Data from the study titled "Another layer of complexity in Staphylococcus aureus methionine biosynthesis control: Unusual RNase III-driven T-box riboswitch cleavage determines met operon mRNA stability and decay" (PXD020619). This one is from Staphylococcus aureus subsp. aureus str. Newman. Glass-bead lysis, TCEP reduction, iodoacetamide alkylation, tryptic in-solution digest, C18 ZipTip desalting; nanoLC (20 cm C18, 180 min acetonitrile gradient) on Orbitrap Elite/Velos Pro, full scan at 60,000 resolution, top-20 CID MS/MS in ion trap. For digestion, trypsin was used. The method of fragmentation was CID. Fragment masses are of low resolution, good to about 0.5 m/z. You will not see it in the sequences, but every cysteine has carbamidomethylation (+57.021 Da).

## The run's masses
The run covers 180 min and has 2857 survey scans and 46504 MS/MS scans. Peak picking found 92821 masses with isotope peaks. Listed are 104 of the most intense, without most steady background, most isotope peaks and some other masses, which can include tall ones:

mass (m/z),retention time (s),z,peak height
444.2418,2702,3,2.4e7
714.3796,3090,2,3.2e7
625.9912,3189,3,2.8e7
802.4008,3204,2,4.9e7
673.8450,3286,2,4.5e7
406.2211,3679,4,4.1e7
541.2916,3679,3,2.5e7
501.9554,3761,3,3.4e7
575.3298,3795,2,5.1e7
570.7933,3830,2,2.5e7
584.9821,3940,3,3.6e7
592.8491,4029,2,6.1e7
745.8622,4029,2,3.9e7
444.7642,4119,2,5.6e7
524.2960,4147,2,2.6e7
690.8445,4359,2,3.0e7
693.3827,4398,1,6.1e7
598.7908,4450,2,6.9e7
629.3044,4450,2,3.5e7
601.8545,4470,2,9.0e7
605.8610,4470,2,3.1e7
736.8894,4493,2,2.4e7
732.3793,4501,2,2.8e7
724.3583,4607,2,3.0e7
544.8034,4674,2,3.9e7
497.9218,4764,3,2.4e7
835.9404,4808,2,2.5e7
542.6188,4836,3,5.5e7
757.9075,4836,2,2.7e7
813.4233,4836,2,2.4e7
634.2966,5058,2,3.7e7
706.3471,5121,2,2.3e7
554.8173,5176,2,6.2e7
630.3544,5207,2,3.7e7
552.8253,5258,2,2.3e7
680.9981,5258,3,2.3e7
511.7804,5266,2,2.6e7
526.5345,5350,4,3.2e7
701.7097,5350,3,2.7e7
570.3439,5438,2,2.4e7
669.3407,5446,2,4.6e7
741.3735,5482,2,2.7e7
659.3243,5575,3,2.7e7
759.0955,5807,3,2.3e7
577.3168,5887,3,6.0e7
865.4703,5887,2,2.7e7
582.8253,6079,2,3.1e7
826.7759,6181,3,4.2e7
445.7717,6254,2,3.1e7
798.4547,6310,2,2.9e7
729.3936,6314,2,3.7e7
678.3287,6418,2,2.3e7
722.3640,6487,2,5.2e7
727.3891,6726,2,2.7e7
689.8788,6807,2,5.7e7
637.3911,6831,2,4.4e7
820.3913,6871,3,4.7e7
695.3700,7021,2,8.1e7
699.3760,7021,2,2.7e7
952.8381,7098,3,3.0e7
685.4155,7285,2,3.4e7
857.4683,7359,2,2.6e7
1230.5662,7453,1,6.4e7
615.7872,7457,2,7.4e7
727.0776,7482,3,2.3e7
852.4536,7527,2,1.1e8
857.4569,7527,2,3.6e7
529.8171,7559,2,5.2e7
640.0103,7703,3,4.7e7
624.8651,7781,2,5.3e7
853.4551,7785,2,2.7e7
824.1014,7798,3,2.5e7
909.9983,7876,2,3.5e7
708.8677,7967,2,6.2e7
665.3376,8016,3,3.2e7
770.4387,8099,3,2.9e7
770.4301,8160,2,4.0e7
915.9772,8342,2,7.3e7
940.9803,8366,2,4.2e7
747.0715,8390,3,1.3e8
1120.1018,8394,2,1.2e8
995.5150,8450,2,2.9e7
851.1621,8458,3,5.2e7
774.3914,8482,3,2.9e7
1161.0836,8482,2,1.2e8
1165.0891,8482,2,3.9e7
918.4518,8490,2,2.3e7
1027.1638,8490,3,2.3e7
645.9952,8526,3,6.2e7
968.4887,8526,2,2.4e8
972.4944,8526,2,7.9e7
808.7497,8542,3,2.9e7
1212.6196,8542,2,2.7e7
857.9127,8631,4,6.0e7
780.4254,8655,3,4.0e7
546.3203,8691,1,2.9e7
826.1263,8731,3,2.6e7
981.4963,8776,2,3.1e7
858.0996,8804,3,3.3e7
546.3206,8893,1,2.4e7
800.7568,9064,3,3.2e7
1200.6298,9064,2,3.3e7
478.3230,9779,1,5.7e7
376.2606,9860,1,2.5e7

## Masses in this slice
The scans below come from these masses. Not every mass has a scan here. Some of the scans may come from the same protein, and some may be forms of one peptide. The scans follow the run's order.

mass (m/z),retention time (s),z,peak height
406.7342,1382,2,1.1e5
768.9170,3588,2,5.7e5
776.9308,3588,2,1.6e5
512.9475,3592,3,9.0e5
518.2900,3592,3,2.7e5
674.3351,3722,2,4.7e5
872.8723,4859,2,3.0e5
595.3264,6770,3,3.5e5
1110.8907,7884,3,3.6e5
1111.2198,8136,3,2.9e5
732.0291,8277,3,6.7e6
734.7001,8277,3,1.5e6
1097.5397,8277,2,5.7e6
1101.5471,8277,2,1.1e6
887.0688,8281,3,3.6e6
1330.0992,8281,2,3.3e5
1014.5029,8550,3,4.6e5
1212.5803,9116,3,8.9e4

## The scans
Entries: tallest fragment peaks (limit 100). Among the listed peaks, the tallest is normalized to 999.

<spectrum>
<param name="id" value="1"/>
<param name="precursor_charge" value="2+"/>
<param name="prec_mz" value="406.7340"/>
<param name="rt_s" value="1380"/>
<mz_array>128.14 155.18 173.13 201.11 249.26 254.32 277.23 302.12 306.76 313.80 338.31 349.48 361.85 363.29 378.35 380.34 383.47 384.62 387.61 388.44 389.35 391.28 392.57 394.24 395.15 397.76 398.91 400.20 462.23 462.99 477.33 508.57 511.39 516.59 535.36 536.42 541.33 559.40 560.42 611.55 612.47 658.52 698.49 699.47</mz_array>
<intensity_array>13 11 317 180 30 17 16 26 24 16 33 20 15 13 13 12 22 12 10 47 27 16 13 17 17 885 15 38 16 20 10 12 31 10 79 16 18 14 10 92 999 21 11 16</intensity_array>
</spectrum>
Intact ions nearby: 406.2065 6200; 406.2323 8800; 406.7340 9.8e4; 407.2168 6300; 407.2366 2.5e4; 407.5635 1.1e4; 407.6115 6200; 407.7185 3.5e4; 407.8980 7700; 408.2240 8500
Best hit: SITQEVK[+8.0142] (0.99)
Ion assignments: y5+ at 612.47; p-H2O++ at 397.76; a2+ at 173.13; b2+ at 201.11; y4+ at 511.39; b3+ at 302.12; y5++ at 306.76; y3+ at 383.47; b6+ at 658.52

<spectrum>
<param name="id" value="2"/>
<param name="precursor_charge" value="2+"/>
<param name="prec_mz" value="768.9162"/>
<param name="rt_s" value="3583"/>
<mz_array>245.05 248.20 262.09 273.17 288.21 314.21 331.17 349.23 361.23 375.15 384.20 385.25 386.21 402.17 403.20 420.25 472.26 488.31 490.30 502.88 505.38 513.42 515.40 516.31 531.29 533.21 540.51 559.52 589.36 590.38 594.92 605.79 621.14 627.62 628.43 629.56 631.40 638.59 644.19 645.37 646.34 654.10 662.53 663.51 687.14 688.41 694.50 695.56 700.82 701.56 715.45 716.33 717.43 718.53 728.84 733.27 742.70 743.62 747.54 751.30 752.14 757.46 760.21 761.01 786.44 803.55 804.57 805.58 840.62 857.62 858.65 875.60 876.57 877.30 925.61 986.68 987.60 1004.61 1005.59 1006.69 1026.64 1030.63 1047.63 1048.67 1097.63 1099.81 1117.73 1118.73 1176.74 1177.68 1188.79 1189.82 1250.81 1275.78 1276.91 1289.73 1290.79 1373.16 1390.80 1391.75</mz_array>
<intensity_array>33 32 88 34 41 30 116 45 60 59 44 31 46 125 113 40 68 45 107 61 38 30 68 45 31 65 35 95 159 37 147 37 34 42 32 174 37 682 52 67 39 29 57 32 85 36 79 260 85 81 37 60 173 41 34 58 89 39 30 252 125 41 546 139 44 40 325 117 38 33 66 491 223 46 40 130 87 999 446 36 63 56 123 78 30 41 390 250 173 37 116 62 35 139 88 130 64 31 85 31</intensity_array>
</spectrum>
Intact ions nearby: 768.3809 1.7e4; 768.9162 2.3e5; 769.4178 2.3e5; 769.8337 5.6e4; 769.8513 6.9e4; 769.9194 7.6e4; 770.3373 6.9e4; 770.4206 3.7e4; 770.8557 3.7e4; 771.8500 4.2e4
Best hit: FNSAIEASKVELTK (0.99)
Ion assignments: y9+ at 1004.61; y12++ at 638.59; p-H2O++ at 760.21; y8+ at 875.60; y9+ M+1 at 1005.59; y10+ at 1117.73; y7+ at 804.57; y13++ at 695.56; y10+ M+1 at 1118.73; y8+ M+1 at 876.57; y12-H2O++ at 629.56; b11+ at 1176.74; y6+ at 717.43; y5+ at 589.36; y11++ at 594.92; y12+ at 1275.78; b12+ at 1289.73; y9-H2O+ at 986.68; b4-H2O+ at 402.17; b10+ at 1047.63; y7+ M+1 at 805.58; y11+ at 1188.79; b3-H2O+ at 331.17; y4+ at 490.30; y10++ at 559.52; b2+ at 262.09; y12+ M+1 at 1276.91; b13+ at 1390.80; b10+ M+1 at 1048.67; y4-H2O+ at 472.26; b5-H2O+ at 515.40; b6-NH3+ at 645.37; y8-NH3+ at 858.65; b12+ M+1 at 1290.79; y11+ M+1 at 1189.82; y9++ at 502.88; y3+ at 361.23; b7-NH3+ at 716.33; b6+ at 662.53; b10-NH3+ at 1030.63; b3+ at 349.23; y7-H2O+ at 786.44; y6+ M+1 at 718.53; b4+ at 420.25; a5+ at 505.38; b11+ M+1 at 1177.68; b7-H2O+ at 715.45; y5+ M+1 at 590.38; y8-H2O+ at 857.62; b6+ M+1 at 663.51; y2+ at 248.20; b13+ M+1 at 1391.75

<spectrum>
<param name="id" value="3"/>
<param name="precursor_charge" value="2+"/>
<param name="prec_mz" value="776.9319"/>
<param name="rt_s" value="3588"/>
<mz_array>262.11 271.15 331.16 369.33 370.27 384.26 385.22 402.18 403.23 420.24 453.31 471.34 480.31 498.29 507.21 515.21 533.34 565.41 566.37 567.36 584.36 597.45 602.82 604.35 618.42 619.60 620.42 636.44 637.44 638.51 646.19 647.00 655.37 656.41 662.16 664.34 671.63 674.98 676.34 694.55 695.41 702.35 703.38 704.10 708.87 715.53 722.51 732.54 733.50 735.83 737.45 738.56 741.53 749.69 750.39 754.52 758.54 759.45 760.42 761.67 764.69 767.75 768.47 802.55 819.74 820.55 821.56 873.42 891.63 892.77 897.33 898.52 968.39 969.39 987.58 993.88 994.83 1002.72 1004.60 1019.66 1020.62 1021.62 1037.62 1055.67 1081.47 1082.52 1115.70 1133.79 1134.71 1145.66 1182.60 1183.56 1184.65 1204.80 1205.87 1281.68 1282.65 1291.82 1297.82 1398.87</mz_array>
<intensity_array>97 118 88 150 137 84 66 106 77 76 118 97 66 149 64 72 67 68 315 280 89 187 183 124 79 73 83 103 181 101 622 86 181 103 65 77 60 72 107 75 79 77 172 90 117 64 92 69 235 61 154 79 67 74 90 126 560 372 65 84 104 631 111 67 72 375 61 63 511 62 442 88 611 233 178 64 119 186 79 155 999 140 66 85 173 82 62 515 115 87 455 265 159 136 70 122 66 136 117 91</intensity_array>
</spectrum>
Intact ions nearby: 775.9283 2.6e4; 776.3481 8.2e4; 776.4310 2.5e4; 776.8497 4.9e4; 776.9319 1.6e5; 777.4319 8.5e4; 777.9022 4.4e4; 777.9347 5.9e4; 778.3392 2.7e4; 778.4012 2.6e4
Relative to scan 2, the neutral mass is about 16.03 Da heavier. Shared peaks include scan 2's b2+ and b4+. Shifted by that mass: that scan's y6+ to 733.50, y7+ to 820.55, y8+ to 891.63, y9+ to 1020.62, y10+ to 1133.79.
Best hit: FNSAIEASK[+8.0142]VELTK[+8.0142] (0.99)
Ion assignments: y9+ at 1020.62; p-H2O++ at 767.75; y10+ at 1133.79; y8+ at 891.63; y7+ at 820.55; y6+ at 733.50; y5+ at 597.45; y3+ at 369.33; y4+ at 498.29; y9+ M+1 at 1021.62; y11+ at 1204.80; y12+ at 1291.82; b12+ at 1297.82; y10+ M+1 at 1134.71; b4-H2O+ at 402.18; b2+ at 262.11; b13+ at 1398.87; b3-H2O+ at 331.16; b10+ at 1055.67; b4+ at 420.24; b5-H2O+ at 515.21; y11+ M+1 at 1205.87; b5+ at 533.34; y4-H2O+ at 480.31; b10-H2O+ at 1037.62; y10-H2O+ at 1115.70; y8+ M+1 at 892.77; y7+ M+1 at 821.56

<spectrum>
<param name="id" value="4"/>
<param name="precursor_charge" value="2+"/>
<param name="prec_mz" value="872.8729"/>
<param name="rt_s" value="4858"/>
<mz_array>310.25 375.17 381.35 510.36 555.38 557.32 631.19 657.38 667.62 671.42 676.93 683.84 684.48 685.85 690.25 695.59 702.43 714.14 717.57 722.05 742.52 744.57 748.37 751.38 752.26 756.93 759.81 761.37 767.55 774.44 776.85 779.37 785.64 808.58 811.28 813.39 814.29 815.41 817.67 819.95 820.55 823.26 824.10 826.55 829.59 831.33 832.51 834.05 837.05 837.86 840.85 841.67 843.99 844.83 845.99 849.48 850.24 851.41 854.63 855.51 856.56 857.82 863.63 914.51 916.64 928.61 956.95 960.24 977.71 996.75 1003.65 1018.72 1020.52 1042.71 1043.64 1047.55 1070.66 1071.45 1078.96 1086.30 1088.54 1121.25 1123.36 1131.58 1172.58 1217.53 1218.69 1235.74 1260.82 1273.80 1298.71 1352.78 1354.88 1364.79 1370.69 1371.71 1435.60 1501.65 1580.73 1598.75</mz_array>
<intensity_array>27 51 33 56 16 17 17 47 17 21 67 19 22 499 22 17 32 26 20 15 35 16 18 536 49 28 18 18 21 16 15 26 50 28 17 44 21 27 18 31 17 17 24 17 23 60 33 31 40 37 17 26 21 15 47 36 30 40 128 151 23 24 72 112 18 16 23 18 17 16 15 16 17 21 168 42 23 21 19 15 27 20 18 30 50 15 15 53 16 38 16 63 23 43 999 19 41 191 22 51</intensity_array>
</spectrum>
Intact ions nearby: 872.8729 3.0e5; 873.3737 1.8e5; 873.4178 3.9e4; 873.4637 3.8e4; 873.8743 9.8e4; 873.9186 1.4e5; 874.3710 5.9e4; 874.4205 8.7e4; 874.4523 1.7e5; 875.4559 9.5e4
Best hit: DQMPTEEEQFEAYK (0.99)
Ion assignments: y11+ at 1370.69; y12++ at 751.38; y11++ at 685.85; y12+ at 1501.65; y8+ at 1043.64; y7+ at 914.51; b7+ at 831.33; y4+ at 510.36; b13+ at 1598.75; b3+ at 375.17; y9+ at 1172.58; y5+ at 657.38; b7-H2O+ at 813.39; b12+ at 1435.60; y3+ at 381.35; b7+ M+1 at 832.51; b6+ at 702.43; y2+ at 310.25; b9+ at 1088.54; y13++ at 815.41; b13-H2O+ at 1580.73; b6-H2O+ at 684.48; y11+ M+1 at 1371.71

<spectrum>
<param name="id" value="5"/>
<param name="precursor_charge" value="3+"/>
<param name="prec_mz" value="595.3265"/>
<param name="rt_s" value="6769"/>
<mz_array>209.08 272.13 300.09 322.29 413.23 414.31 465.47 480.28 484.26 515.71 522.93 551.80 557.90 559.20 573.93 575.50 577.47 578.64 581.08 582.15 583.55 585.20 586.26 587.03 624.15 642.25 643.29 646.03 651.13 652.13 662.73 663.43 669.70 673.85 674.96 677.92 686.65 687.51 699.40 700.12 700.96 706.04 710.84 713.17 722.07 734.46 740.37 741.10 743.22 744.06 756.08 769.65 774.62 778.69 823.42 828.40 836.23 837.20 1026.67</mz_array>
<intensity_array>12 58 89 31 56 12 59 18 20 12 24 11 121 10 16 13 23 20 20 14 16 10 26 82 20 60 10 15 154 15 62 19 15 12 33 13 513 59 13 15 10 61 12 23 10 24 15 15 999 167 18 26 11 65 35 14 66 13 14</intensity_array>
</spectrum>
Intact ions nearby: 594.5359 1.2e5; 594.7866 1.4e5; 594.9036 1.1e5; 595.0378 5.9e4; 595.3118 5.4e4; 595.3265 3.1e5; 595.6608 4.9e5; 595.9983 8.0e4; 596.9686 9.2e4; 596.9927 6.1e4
Best hit: [+26.0157]-LCLAQQDIFRPQLR (0.90)
Ion assignments: y12++ at 743.22; y11++ at 686.65; y10++ at 651.13; b2+ at 300.09; y9++ at 587.03; y7++ at 465.47; a2+ at 272.13; b3+ at 413.23; y8++ at 522.93; b3+ M+1 at 414.31

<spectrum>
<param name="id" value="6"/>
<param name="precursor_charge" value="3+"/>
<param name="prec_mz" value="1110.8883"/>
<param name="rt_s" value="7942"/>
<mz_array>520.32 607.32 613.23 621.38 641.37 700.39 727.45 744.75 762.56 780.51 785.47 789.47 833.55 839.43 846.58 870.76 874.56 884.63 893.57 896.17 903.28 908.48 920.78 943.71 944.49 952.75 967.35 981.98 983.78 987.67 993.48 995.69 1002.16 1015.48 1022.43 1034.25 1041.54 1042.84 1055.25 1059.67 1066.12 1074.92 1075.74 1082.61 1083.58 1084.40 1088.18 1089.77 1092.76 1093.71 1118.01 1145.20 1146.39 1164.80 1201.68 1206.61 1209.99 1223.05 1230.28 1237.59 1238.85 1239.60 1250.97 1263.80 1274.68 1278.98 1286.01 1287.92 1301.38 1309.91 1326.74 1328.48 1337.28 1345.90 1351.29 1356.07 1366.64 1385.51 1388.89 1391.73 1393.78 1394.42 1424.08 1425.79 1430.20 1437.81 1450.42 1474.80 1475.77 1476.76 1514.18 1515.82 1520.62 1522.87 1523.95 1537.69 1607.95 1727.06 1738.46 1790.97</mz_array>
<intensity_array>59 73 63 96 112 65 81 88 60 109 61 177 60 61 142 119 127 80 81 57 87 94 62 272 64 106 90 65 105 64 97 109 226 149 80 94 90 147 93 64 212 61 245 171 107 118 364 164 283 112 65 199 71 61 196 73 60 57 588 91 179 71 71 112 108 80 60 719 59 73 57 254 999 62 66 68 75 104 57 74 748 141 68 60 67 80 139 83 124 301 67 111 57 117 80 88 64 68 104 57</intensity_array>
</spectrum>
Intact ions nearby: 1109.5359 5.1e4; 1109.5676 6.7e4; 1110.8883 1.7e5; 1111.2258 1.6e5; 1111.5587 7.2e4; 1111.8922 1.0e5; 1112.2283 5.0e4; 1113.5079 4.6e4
Best hit: QGDMIIVDGLNGDVIVNPTEDELIAYQDKR (0.99)
Ion assignments: y24++ at 1337.28; y25++ at 1393.78; y23++ at 1287.92; y22++ at 1230.28; y19++ at 1088.18; y17++ at 1002.16; y20++ at 1145.20; y21++ at 1201.68; y13++ at 789.47; b21-H2O++ at 1089.77; y14++ at 846.58; y26++ at 1450.42; b6-NH3+ at 641.37; y27++ at 1515.82; y6+ at 780.51; y16++ at 952.75; y26+++ or b19-H2O++ at 967.35; y7+ at 893.57; y18++ at 1059.67; y15+ at 1790.97; y15++ at 896.17

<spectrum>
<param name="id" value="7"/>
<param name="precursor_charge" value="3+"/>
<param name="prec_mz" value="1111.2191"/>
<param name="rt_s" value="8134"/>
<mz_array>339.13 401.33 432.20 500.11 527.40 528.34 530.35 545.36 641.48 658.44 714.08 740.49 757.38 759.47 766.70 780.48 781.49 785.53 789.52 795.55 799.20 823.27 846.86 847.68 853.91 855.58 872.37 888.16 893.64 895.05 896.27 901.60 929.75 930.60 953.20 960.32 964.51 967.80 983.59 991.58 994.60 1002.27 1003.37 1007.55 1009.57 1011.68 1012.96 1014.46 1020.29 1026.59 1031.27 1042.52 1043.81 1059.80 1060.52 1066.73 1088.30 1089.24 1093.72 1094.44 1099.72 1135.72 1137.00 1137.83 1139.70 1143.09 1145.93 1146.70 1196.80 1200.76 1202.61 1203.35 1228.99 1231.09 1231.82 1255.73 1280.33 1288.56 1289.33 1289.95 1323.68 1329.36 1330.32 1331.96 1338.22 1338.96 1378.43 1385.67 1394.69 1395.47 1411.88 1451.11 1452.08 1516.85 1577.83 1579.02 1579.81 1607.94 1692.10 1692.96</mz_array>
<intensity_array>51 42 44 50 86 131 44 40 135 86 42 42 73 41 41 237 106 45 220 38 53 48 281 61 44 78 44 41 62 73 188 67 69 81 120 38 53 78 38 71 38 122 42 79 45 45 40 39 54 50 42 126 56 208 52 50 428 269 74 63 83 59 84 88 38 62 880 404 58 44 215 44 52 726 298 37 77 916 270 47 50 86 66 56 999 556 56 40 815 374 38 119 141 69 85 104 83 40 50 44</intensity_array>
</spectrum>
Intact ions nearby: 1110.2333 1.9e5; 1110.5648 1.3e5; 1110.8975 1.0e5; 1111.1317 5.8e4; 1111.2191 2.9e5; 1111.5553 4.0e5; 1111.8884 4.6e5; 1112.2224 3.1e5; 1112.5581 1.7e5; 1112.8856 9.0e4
Relative to scan 6, this peptide measures about 0.99 Da heavier. Shared peaks include that scan's y7+, y13++, y14++, y15++, y16++, y17++, y18++ and y19++.
Best hit: QGDMIIVDGLNGDVIVN[+0.9840]PTEDELIAYQDKR (0.50); QGDMIIVDGLN[+0.9840]GDVIVNPTEDELIAYQDKR (0.20); QGDMIIVDGLNGDVIVNPTEDELIAYQ[+0.9840]DKR (0.05)
The site of the modification is ambiguous.
Ion assignments for the first candidate: y23++ at 1288.56; y20++ at 1145.93; y25++ at 1394.69; y22++ at 1231.09; y19++ at 1088.30; y14++ at 846.86; y6+ at 780.48; y13++ at 789.52; y18++ at 1059.80; y15++ at 896.27; y4-H2O+ or b5-NH3+ at 528.34; b10+ at 1042.52; y17++ at 1002.27; y16++ at 953.20; y26++ at 1451.11; y6+ M+1 at 781.49; b29++ at 1579.02; b6+ at 658.44; y13+ at 1577.83; y20-NH3++ or y20-H2O++ at 1137.00; b7+ at 757.38; y7+ at 893.64; y9+ at 1135.72; b8+ at 872.37; b4+ at 432.20; b5+ at 545.36

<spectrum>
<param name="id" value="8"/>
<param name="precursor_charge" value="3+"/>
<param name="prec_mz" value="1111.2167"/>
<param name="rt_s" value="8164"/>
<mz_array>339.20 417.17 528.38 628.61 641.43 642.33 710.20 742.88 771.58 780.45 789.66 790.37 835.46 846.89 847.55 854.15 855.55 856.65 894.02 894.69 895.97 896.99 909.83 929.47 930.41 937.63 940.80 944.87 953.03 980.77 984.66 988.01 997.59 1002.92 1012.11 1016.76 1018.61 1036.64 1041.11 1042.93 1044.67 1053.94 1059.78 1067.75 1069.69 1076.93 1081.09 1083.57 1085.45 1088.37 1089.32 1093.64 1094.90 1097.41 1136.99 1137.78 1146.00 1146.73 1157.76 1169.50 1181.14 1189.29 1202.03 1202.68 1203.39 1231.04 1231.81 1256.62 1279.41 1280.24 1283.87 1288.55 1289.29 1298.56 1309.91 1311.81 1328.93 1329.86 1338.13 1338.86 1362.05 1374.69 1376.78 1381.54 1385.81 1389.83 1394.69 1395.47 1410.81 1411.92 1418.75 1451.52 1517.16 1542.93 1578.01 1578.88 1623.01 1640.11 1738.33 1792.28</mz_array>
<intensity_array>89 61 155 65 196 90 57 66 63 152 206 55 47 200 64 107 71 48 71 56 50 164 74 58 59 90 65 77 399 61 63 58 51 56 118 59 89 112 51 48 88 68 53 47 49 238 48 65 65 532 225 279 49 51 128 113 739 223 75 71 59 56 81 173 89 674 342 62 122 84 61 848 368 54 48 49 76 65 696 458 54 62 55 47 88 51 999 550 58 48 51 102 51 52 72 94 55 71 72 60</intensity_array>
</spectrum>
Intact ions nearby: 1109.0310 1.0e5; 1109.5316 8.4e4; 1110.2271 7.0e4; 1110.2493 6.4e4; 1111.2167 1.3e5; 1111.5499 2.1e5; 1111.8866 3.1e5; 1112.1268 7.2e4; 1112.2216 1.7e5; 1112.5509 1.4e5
Best hit: QGDMIIVDGLNGDVIVNPTEDELIAYQ[+0.9840]DKR (0.30); QGDMIIVDGLNGDVIVN[+0.9840]PTEDELIAYQDKR (0.15); QGDMIIVDGLN[+0.9840]GDVIVNPTEDELIAYQDKR (0.10)
The site of the modification is ambiguous.
Ion assignments for the first candidate: y25++ at 1394.69; y23++ at 1288.55; y20++ at 1146.00; y24++ at 1338.13; y22++ at 1231.04; y19++ at 1088.37; y16++ at 953.03; y14++ at 846.89; b6-NH3+ at 641.43; y23-H2O++ at 1279.41; y13+ at 1578.88; b6-NH3+ M+1 at 642.33; y21++ at 1202.03; b9+ at 929.47; b20++ at 1041.11

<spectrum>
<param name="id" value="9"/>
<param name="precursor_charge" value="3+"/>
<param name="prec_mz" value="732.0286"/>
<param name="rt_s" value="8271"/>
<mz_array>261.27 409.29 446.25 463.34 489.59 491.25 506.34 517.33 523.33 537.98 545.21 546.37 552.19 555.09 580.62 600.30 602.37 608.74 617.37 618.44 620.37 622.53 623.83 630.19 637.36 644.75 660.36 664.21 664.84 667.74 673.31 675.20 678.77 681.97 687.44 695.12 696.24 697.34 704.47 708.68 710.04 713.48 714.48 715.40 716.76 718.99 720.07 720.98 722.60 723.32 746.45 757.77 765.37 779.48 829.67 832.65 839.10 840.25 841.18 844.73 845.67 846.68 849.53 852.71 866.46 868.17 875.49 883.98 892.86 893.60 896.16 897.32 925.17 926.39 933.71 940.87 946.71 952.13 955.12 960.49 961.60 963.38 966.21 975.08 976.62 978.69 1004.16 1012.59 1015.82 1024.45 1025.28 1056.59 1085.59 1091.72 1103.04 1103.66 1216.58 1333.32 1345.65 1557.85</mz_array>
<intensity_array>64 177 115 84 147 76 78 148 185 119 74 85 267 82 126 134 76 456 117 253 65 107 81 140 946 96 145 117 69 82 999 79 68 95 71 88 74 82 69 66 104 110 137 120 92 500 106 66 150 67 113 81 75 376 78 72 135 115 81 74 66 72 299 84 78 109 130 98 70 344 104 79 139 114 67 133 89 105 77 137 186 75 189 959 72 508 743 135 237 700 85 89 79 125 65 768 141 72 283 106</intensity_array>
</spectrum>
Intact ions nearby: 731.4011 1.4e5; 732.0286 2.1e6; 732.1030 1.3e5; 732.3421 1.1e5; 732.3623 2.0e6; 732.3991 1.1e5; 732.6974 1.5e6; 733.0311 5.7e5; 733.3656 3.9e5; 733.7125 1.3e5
Best hit: AVDCATQEEVIELVNNYVK (0.99)
Ion assignments: b12++ at 673.31; b17++ at 975.08; y5+ at 637.36; b10+ at 1103.66; b18++ at 1024.45; y8+ at 978.69; b11++ at 608.74; b14++ at 779.48; b16++ at 893.60; y7+ at 849.53; b12+ at 1345.65; b10++ at 552.19; b6+ at 618.44; b17-H2O++ at 966.21; y4+ at 523.33; y3+ at 409.29; b5+ at 517.33; y11++ at 660.36; b11+ at 1216.58; y17++ at 1012.59; y9+ at 1091.72; b4+ at 446.25; b7+ at 746.45; b14+ at 1557.85; y9++ at 546.37; b10-H2O+ at 1085.59; y4-NH3+ at 506.34; y16++ at 955.12; y5-NH3+ at 620.37

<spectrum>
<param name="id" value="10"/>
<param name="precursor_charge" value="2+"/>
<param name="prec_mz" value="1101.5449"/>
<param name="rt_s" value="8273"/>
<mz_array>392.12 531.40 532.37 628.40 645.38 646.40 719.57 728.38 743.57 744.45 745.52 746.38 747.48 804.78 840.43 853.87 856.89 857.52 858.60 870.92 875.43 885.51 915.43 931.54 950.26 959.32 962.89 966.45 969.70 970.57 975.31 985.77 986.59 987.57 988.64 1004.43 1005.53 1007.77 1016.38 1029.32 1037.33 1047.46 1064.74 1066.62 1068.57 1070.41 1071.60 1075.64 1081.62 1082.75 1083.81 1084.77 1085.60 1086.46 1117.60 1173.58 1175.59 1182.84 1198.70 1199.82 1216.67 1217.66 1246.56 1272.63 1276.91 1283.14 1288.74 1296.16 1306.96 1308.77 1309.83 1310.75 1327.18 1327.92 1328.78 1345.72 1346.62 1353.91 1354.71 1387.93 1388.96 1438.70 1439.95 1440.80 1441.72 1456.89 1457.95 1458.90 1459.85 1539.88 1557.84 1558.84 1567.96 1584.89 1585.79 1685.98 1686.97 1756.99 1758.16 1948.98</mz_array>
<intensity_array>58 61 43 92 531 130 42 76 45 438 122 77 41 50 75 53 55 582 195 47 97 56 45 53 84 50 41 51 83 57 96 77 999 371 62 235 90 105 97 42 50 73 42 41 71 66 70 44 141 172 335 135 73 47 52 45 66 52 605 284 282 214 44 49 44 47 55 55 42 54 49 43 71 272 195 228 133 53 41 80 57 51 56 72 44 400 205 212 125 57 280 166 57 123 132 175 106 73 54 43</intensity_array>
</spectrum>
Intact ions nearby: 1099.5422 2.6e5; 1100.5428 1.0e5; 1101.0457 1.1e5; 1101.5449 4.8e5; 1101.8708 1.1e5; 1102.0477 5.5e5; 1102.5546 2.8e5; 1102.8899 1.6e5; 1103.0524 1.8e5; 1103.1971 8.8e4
Relative to scan 9, the neutral mass is about 8.01 Da heavier. The peaks in common include that scan's b7+, b11+, b12+ and b14+. Moved by the same mass: scan 9's y4+ to 531.40, y5+ to 645.38, y7+ to 857.52, y8+ to 986.59.
Best hit: AVDCATQEEVIELVNNYVK[+8.0142] (0.99)
Ion assignments: y8+ at 986.59; y10+ at 1198.70; y7+ at 857.52; y5+ at 645.38; y6+ at 744.45; y12+ at 1456.89; y8+ M+1 at 987.57; y10+ M+1 at 1199.82; b11+ at 1216.67; b14+ at 1557.84; y11+ at 1327.92; b9+ at 1004.43; b12+ at 1345.72; b11+ M+1 at 1217.66; b13+ at 1458.90; y12+ M+1 at 1457.95; y11+ M+1 at 1328.78; y7+ M+1 at 858.60; y14+ at 1685.98; y9-NH3+ at 1082.75; b14+ M+1 at 1558.84; y9-H2O+ at 1081.62; b12+ M+1 at 1346.62; y13+ M+1 at 1585.79; y5+ M+1 at 646.40; b13+ M+1 at 1459.85; y13+ at 1584.89; y6+ M+1 at 745.52; y14+ M+1 at 1686.97; y17-H2O++ at 1007.77; b8+ at 875.43; y5-NH3+ at 628.40; b9+ M+1 at 1005.53; y16-H2O++ at 950.26; y8-NH3+ at 969.70; b7+ at 746.38; b7-H2O+ at 728.38; y15+ at 1756.99; b13-H2O+ at 1440.80; y4+ at 531.40; b14-H2O+ at 1539.88; y8-NH3+ M+1 at 970.57; y13-NH3+ at 1567.96; y15+ M+1 at 1758.16; a10+ at 1075.64; b17+ at 1948.98; b7+ M+1 at 747.48

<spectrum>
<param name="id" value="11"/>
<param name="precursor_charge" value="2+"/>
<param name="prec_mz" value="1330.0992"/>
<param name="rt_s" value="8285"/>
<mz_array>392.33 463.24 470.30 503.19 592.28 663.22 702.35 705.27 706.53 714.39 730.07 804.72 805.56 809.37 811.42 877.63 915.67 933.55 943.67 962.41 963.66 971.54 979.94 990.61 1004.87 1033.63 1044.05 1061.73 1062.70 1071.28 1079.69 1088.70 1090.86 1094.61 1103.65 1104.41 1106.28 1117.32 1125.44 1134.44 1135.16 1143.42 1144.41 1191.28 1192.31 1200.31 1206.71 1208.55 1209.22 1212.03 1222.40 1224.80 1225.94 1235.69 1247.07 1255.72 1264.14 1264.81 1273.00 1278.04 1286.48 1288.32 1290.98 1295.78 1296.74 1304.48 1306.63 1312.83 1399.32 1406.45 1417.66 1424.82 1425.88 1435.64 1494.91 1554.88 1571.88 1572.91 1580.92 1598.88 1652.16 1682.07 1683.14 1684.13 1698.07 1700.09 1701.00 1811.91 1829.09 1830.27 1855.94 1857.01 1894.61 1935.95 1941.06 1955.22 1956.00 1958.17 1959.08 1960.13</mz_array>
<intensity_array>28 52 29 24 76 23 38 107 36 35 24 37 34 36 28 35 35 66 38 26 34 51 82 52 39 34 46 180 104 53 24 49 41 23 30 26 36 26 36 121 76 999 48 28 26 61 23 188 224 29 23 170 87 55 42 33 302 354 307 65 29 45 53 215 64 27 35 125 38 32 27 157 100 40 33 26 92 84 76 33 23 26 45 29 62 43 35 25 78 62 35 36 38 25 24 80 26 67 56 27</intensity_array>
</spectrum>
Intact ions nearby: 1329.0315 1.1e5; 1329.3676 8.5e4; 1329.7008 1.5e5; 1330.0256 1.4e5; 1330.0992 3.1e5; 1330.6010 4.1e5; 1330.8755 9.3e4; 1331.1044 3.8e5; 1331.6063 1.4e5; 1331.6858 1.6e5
Against scan 4, the neutral mass is about 914.45 Da heavier. The peaks in common include that scan's b6+, b9+, b12+ and b13+. Shifted by that mass: scan 4's y2+ to 1224.80 (y11+ here), y3+ to 1295.78 (y12+ here), y4+ to 1424.82 (y13+ here), y5+ to 1571.88 (y14+ here), y7+ to 1829.09 (y16+ here).
Best hit: DQMPTEEEQFEAYKEVLEAMGGK (0.99)
Ion assignments: y20++ at 1143.42; y22++ at 1273.00; y12+ at 1295.78; y21++ at 1208.55; y10+ at 1061.73; y11+ at 1224.80; y13+ at 1424.82; y20-H2O++ or b19++ at 1134.44; y7+ at 705.27; y10+ M+1 at 1062.70; y13+ M+1 at 1425.88; y14+ at 1571.88; y11+ M+1 at 1225.94; y14+ M+1 at 1572.91; y17++ at 979.94; y16+ at 1829.09; y6+ at 592.28; y17+ at 1958.17; y9+ at 933.55; y12+ M+1 at 1296.74; y16+ M+1 at 1830.27; y17+ M+1 at 1959.08; b10+ at 1235.69; y5+ at 463.24; b9+ at 1088.70; y15+ at 1700.09; b12+ at 1435.64; b6+ at 702.35; y8+ at 804.72; b15+ M+1 at 1857.01; y15+ M+1 at 1701.00; b15+ at 1855.94; b13+ at 1598.88; y4+ at 392.33; b12-H2O+ at 1417.66; y15-H2O+ at 1682.07; y14-NH3+ at 1554.88; y16-NH3+ at 1811.91; y17-NH3+ at 1941.06; y11-H2O+ at 1206.71

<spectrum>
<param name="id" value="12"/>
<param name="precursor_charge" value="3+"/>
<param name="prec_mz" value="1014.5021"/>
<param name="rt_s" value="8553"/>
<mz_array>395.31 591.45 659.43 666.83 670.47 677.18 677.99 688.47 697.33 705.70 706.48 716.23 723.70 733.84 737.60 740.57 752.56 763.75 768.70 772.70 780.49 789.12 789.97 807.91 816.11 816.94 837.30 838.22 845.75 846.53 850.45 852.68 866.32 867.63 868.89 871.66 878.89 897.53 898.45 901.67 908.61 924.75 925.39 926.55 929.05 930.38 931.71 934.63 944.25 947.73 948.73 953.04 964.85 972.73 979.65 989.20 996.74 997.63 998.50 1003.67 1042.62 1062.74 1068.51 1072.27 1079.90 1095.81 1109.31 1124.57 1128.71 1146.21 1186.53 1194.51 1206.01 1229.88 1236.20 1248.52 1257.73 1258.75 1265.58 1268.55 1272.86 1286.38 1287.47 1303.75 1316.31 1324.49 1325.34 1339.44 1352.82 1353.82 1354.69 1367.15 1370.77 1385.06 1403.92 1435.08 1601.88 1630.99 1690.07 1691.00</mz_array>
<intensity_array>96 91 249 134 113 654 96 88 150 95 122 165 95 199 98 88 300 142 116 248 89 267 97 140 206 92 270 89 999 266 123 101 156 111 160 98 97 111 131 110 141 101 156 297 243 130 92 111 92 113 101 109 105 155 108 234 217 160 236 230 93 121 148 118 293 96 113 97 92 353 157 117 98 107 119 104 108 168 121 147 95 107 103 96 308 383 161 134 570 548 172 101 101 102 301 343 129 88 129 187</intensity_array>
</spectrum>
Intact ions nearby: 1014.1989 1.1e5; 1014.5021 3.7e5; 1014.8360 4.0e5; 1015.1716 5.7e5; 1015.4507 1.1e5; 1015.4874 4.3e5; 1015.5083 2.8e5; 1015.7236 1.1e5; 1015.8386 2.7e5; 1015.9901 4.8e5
Best hit: unknown

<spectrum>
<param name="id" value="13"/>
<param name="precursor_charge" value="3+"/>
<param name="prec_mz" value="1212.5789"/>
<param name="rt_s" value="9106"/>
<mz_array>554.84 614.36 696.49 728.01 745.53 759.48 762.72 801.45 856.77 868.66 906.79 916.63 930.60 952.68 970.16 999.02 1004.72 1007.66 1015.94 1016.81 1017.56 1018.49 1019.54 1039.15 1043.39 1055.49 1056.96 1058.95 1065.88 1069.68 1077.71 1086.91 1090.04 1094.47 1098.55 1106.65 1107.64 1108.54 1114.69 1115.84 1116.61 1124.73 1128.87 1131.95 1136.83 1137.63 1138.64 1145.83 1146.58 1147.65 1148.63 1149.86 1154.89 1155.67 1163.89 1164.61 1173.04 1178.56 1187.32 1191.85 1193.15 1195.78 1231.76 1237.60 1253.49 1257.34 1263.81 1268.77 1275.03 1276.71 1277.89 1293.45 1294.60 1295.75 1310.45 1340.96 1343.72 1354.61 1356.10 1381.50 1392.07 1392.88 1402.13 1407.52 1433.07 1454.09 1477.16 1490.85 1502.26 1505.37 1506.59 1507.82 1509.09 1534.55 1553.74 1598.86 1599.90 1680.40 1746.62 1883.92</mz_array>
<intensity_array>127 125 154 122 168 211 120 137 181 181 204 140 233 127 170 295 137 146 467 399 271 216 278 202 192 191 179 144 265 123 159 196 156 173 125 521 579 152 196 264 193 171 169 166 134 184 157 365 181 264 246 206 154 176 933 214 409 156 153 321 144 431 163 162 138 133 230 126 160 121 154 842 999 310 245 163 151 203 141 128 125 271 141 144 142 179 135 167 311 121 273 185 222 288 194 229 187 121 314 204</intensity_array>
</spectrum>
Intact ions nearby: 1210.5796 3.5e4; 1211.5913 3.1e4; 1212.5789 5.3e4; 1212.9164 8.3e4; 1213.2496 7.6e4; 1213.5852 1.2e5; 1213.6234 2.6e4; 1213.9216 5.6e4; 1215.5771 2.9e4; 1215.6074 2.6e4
Best hit: [+26.0157]-IKNENANAATALTDVTTQFVTIFESMDNEYMK (0.35)
Ion assignments: y10+ at 1293.45; b11-H2O+ or b21-H2O++ at 1106.65; b19++ at 1015.94; y27++ at 1506.59; b21++ at 1115.84; b24++ at 1310.45; b11+ at 1124.73; b12+ at 1237.60; b6+ at 696.49; b9+ at 952.68

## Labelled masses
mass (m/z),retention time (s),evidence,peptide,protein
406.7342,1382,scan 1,SITQEVK[+8.0142],ptsI
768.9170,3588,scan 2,FNSAIEASKVELTK,ptsI
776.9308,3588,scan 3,FNSAIEASK[+8.0142]VELTK[+8.0142],ptsI
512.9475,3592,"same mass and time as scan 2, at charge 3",FNSAIEASKVELTK,ptsI
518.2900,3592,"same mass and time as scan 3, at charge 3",FNSAIEASK[+8.0142]VELTK[+8.0142],ptsI
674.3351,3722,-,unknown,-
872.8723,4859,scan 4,DQMPTEEEQFEAYK,ptsI
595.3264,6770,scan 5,[+26.0157]-LCLAQQDIFRPQLR,ptsI
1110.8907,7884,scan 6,QGDMIIVDGLNGDVIVNPTEDELIAYQDKR,ptsI
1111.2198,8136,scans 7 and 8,QGDMIIVDGLNGDVIVN[+0.9840]PTEDELIAYQDKR (uncertain),"ptsI, if the peptide is right"
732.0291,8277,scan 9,AVDCATQEEVIELVNNYVK,ptsI
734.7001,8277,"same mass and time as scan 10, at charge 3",AVDCATQEEVIELVNNYVK[+8.0142],ptsI
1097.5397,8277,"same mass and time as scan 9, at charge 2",AVDCATQEEVIELVNNYVK,ptsI
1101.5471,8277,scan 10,AVDCATQEEVIELVNNYVK[+8.0142],ptsI
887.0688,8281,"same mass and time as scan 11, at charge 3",DQMPTEEEQFEAYKEVLEAMGGK,ptsI
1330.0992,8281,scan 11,DQMPTEEEQFEAYKEVLEAMGGK,ptsI
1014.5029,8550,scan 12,unknown,-
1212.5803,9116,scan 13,[+26.0157]-IKNENANAATALTDVTTQFVTIFESMDNEYMK (only a guess),"ptsI, if the peptide is right"

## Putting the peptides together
- Scans 1, 2, 3, 4, 5, 6, 9, 10 and 11: 7 peptides of Phosphoenolpyruvate-protein phosphotransferase (ptsI, P51183). These scans cover residues 45-58, 209-245, 307-329, 364-377 and 554-572 of its 572 residues. Scans 7, 8 and 13 may belong here too.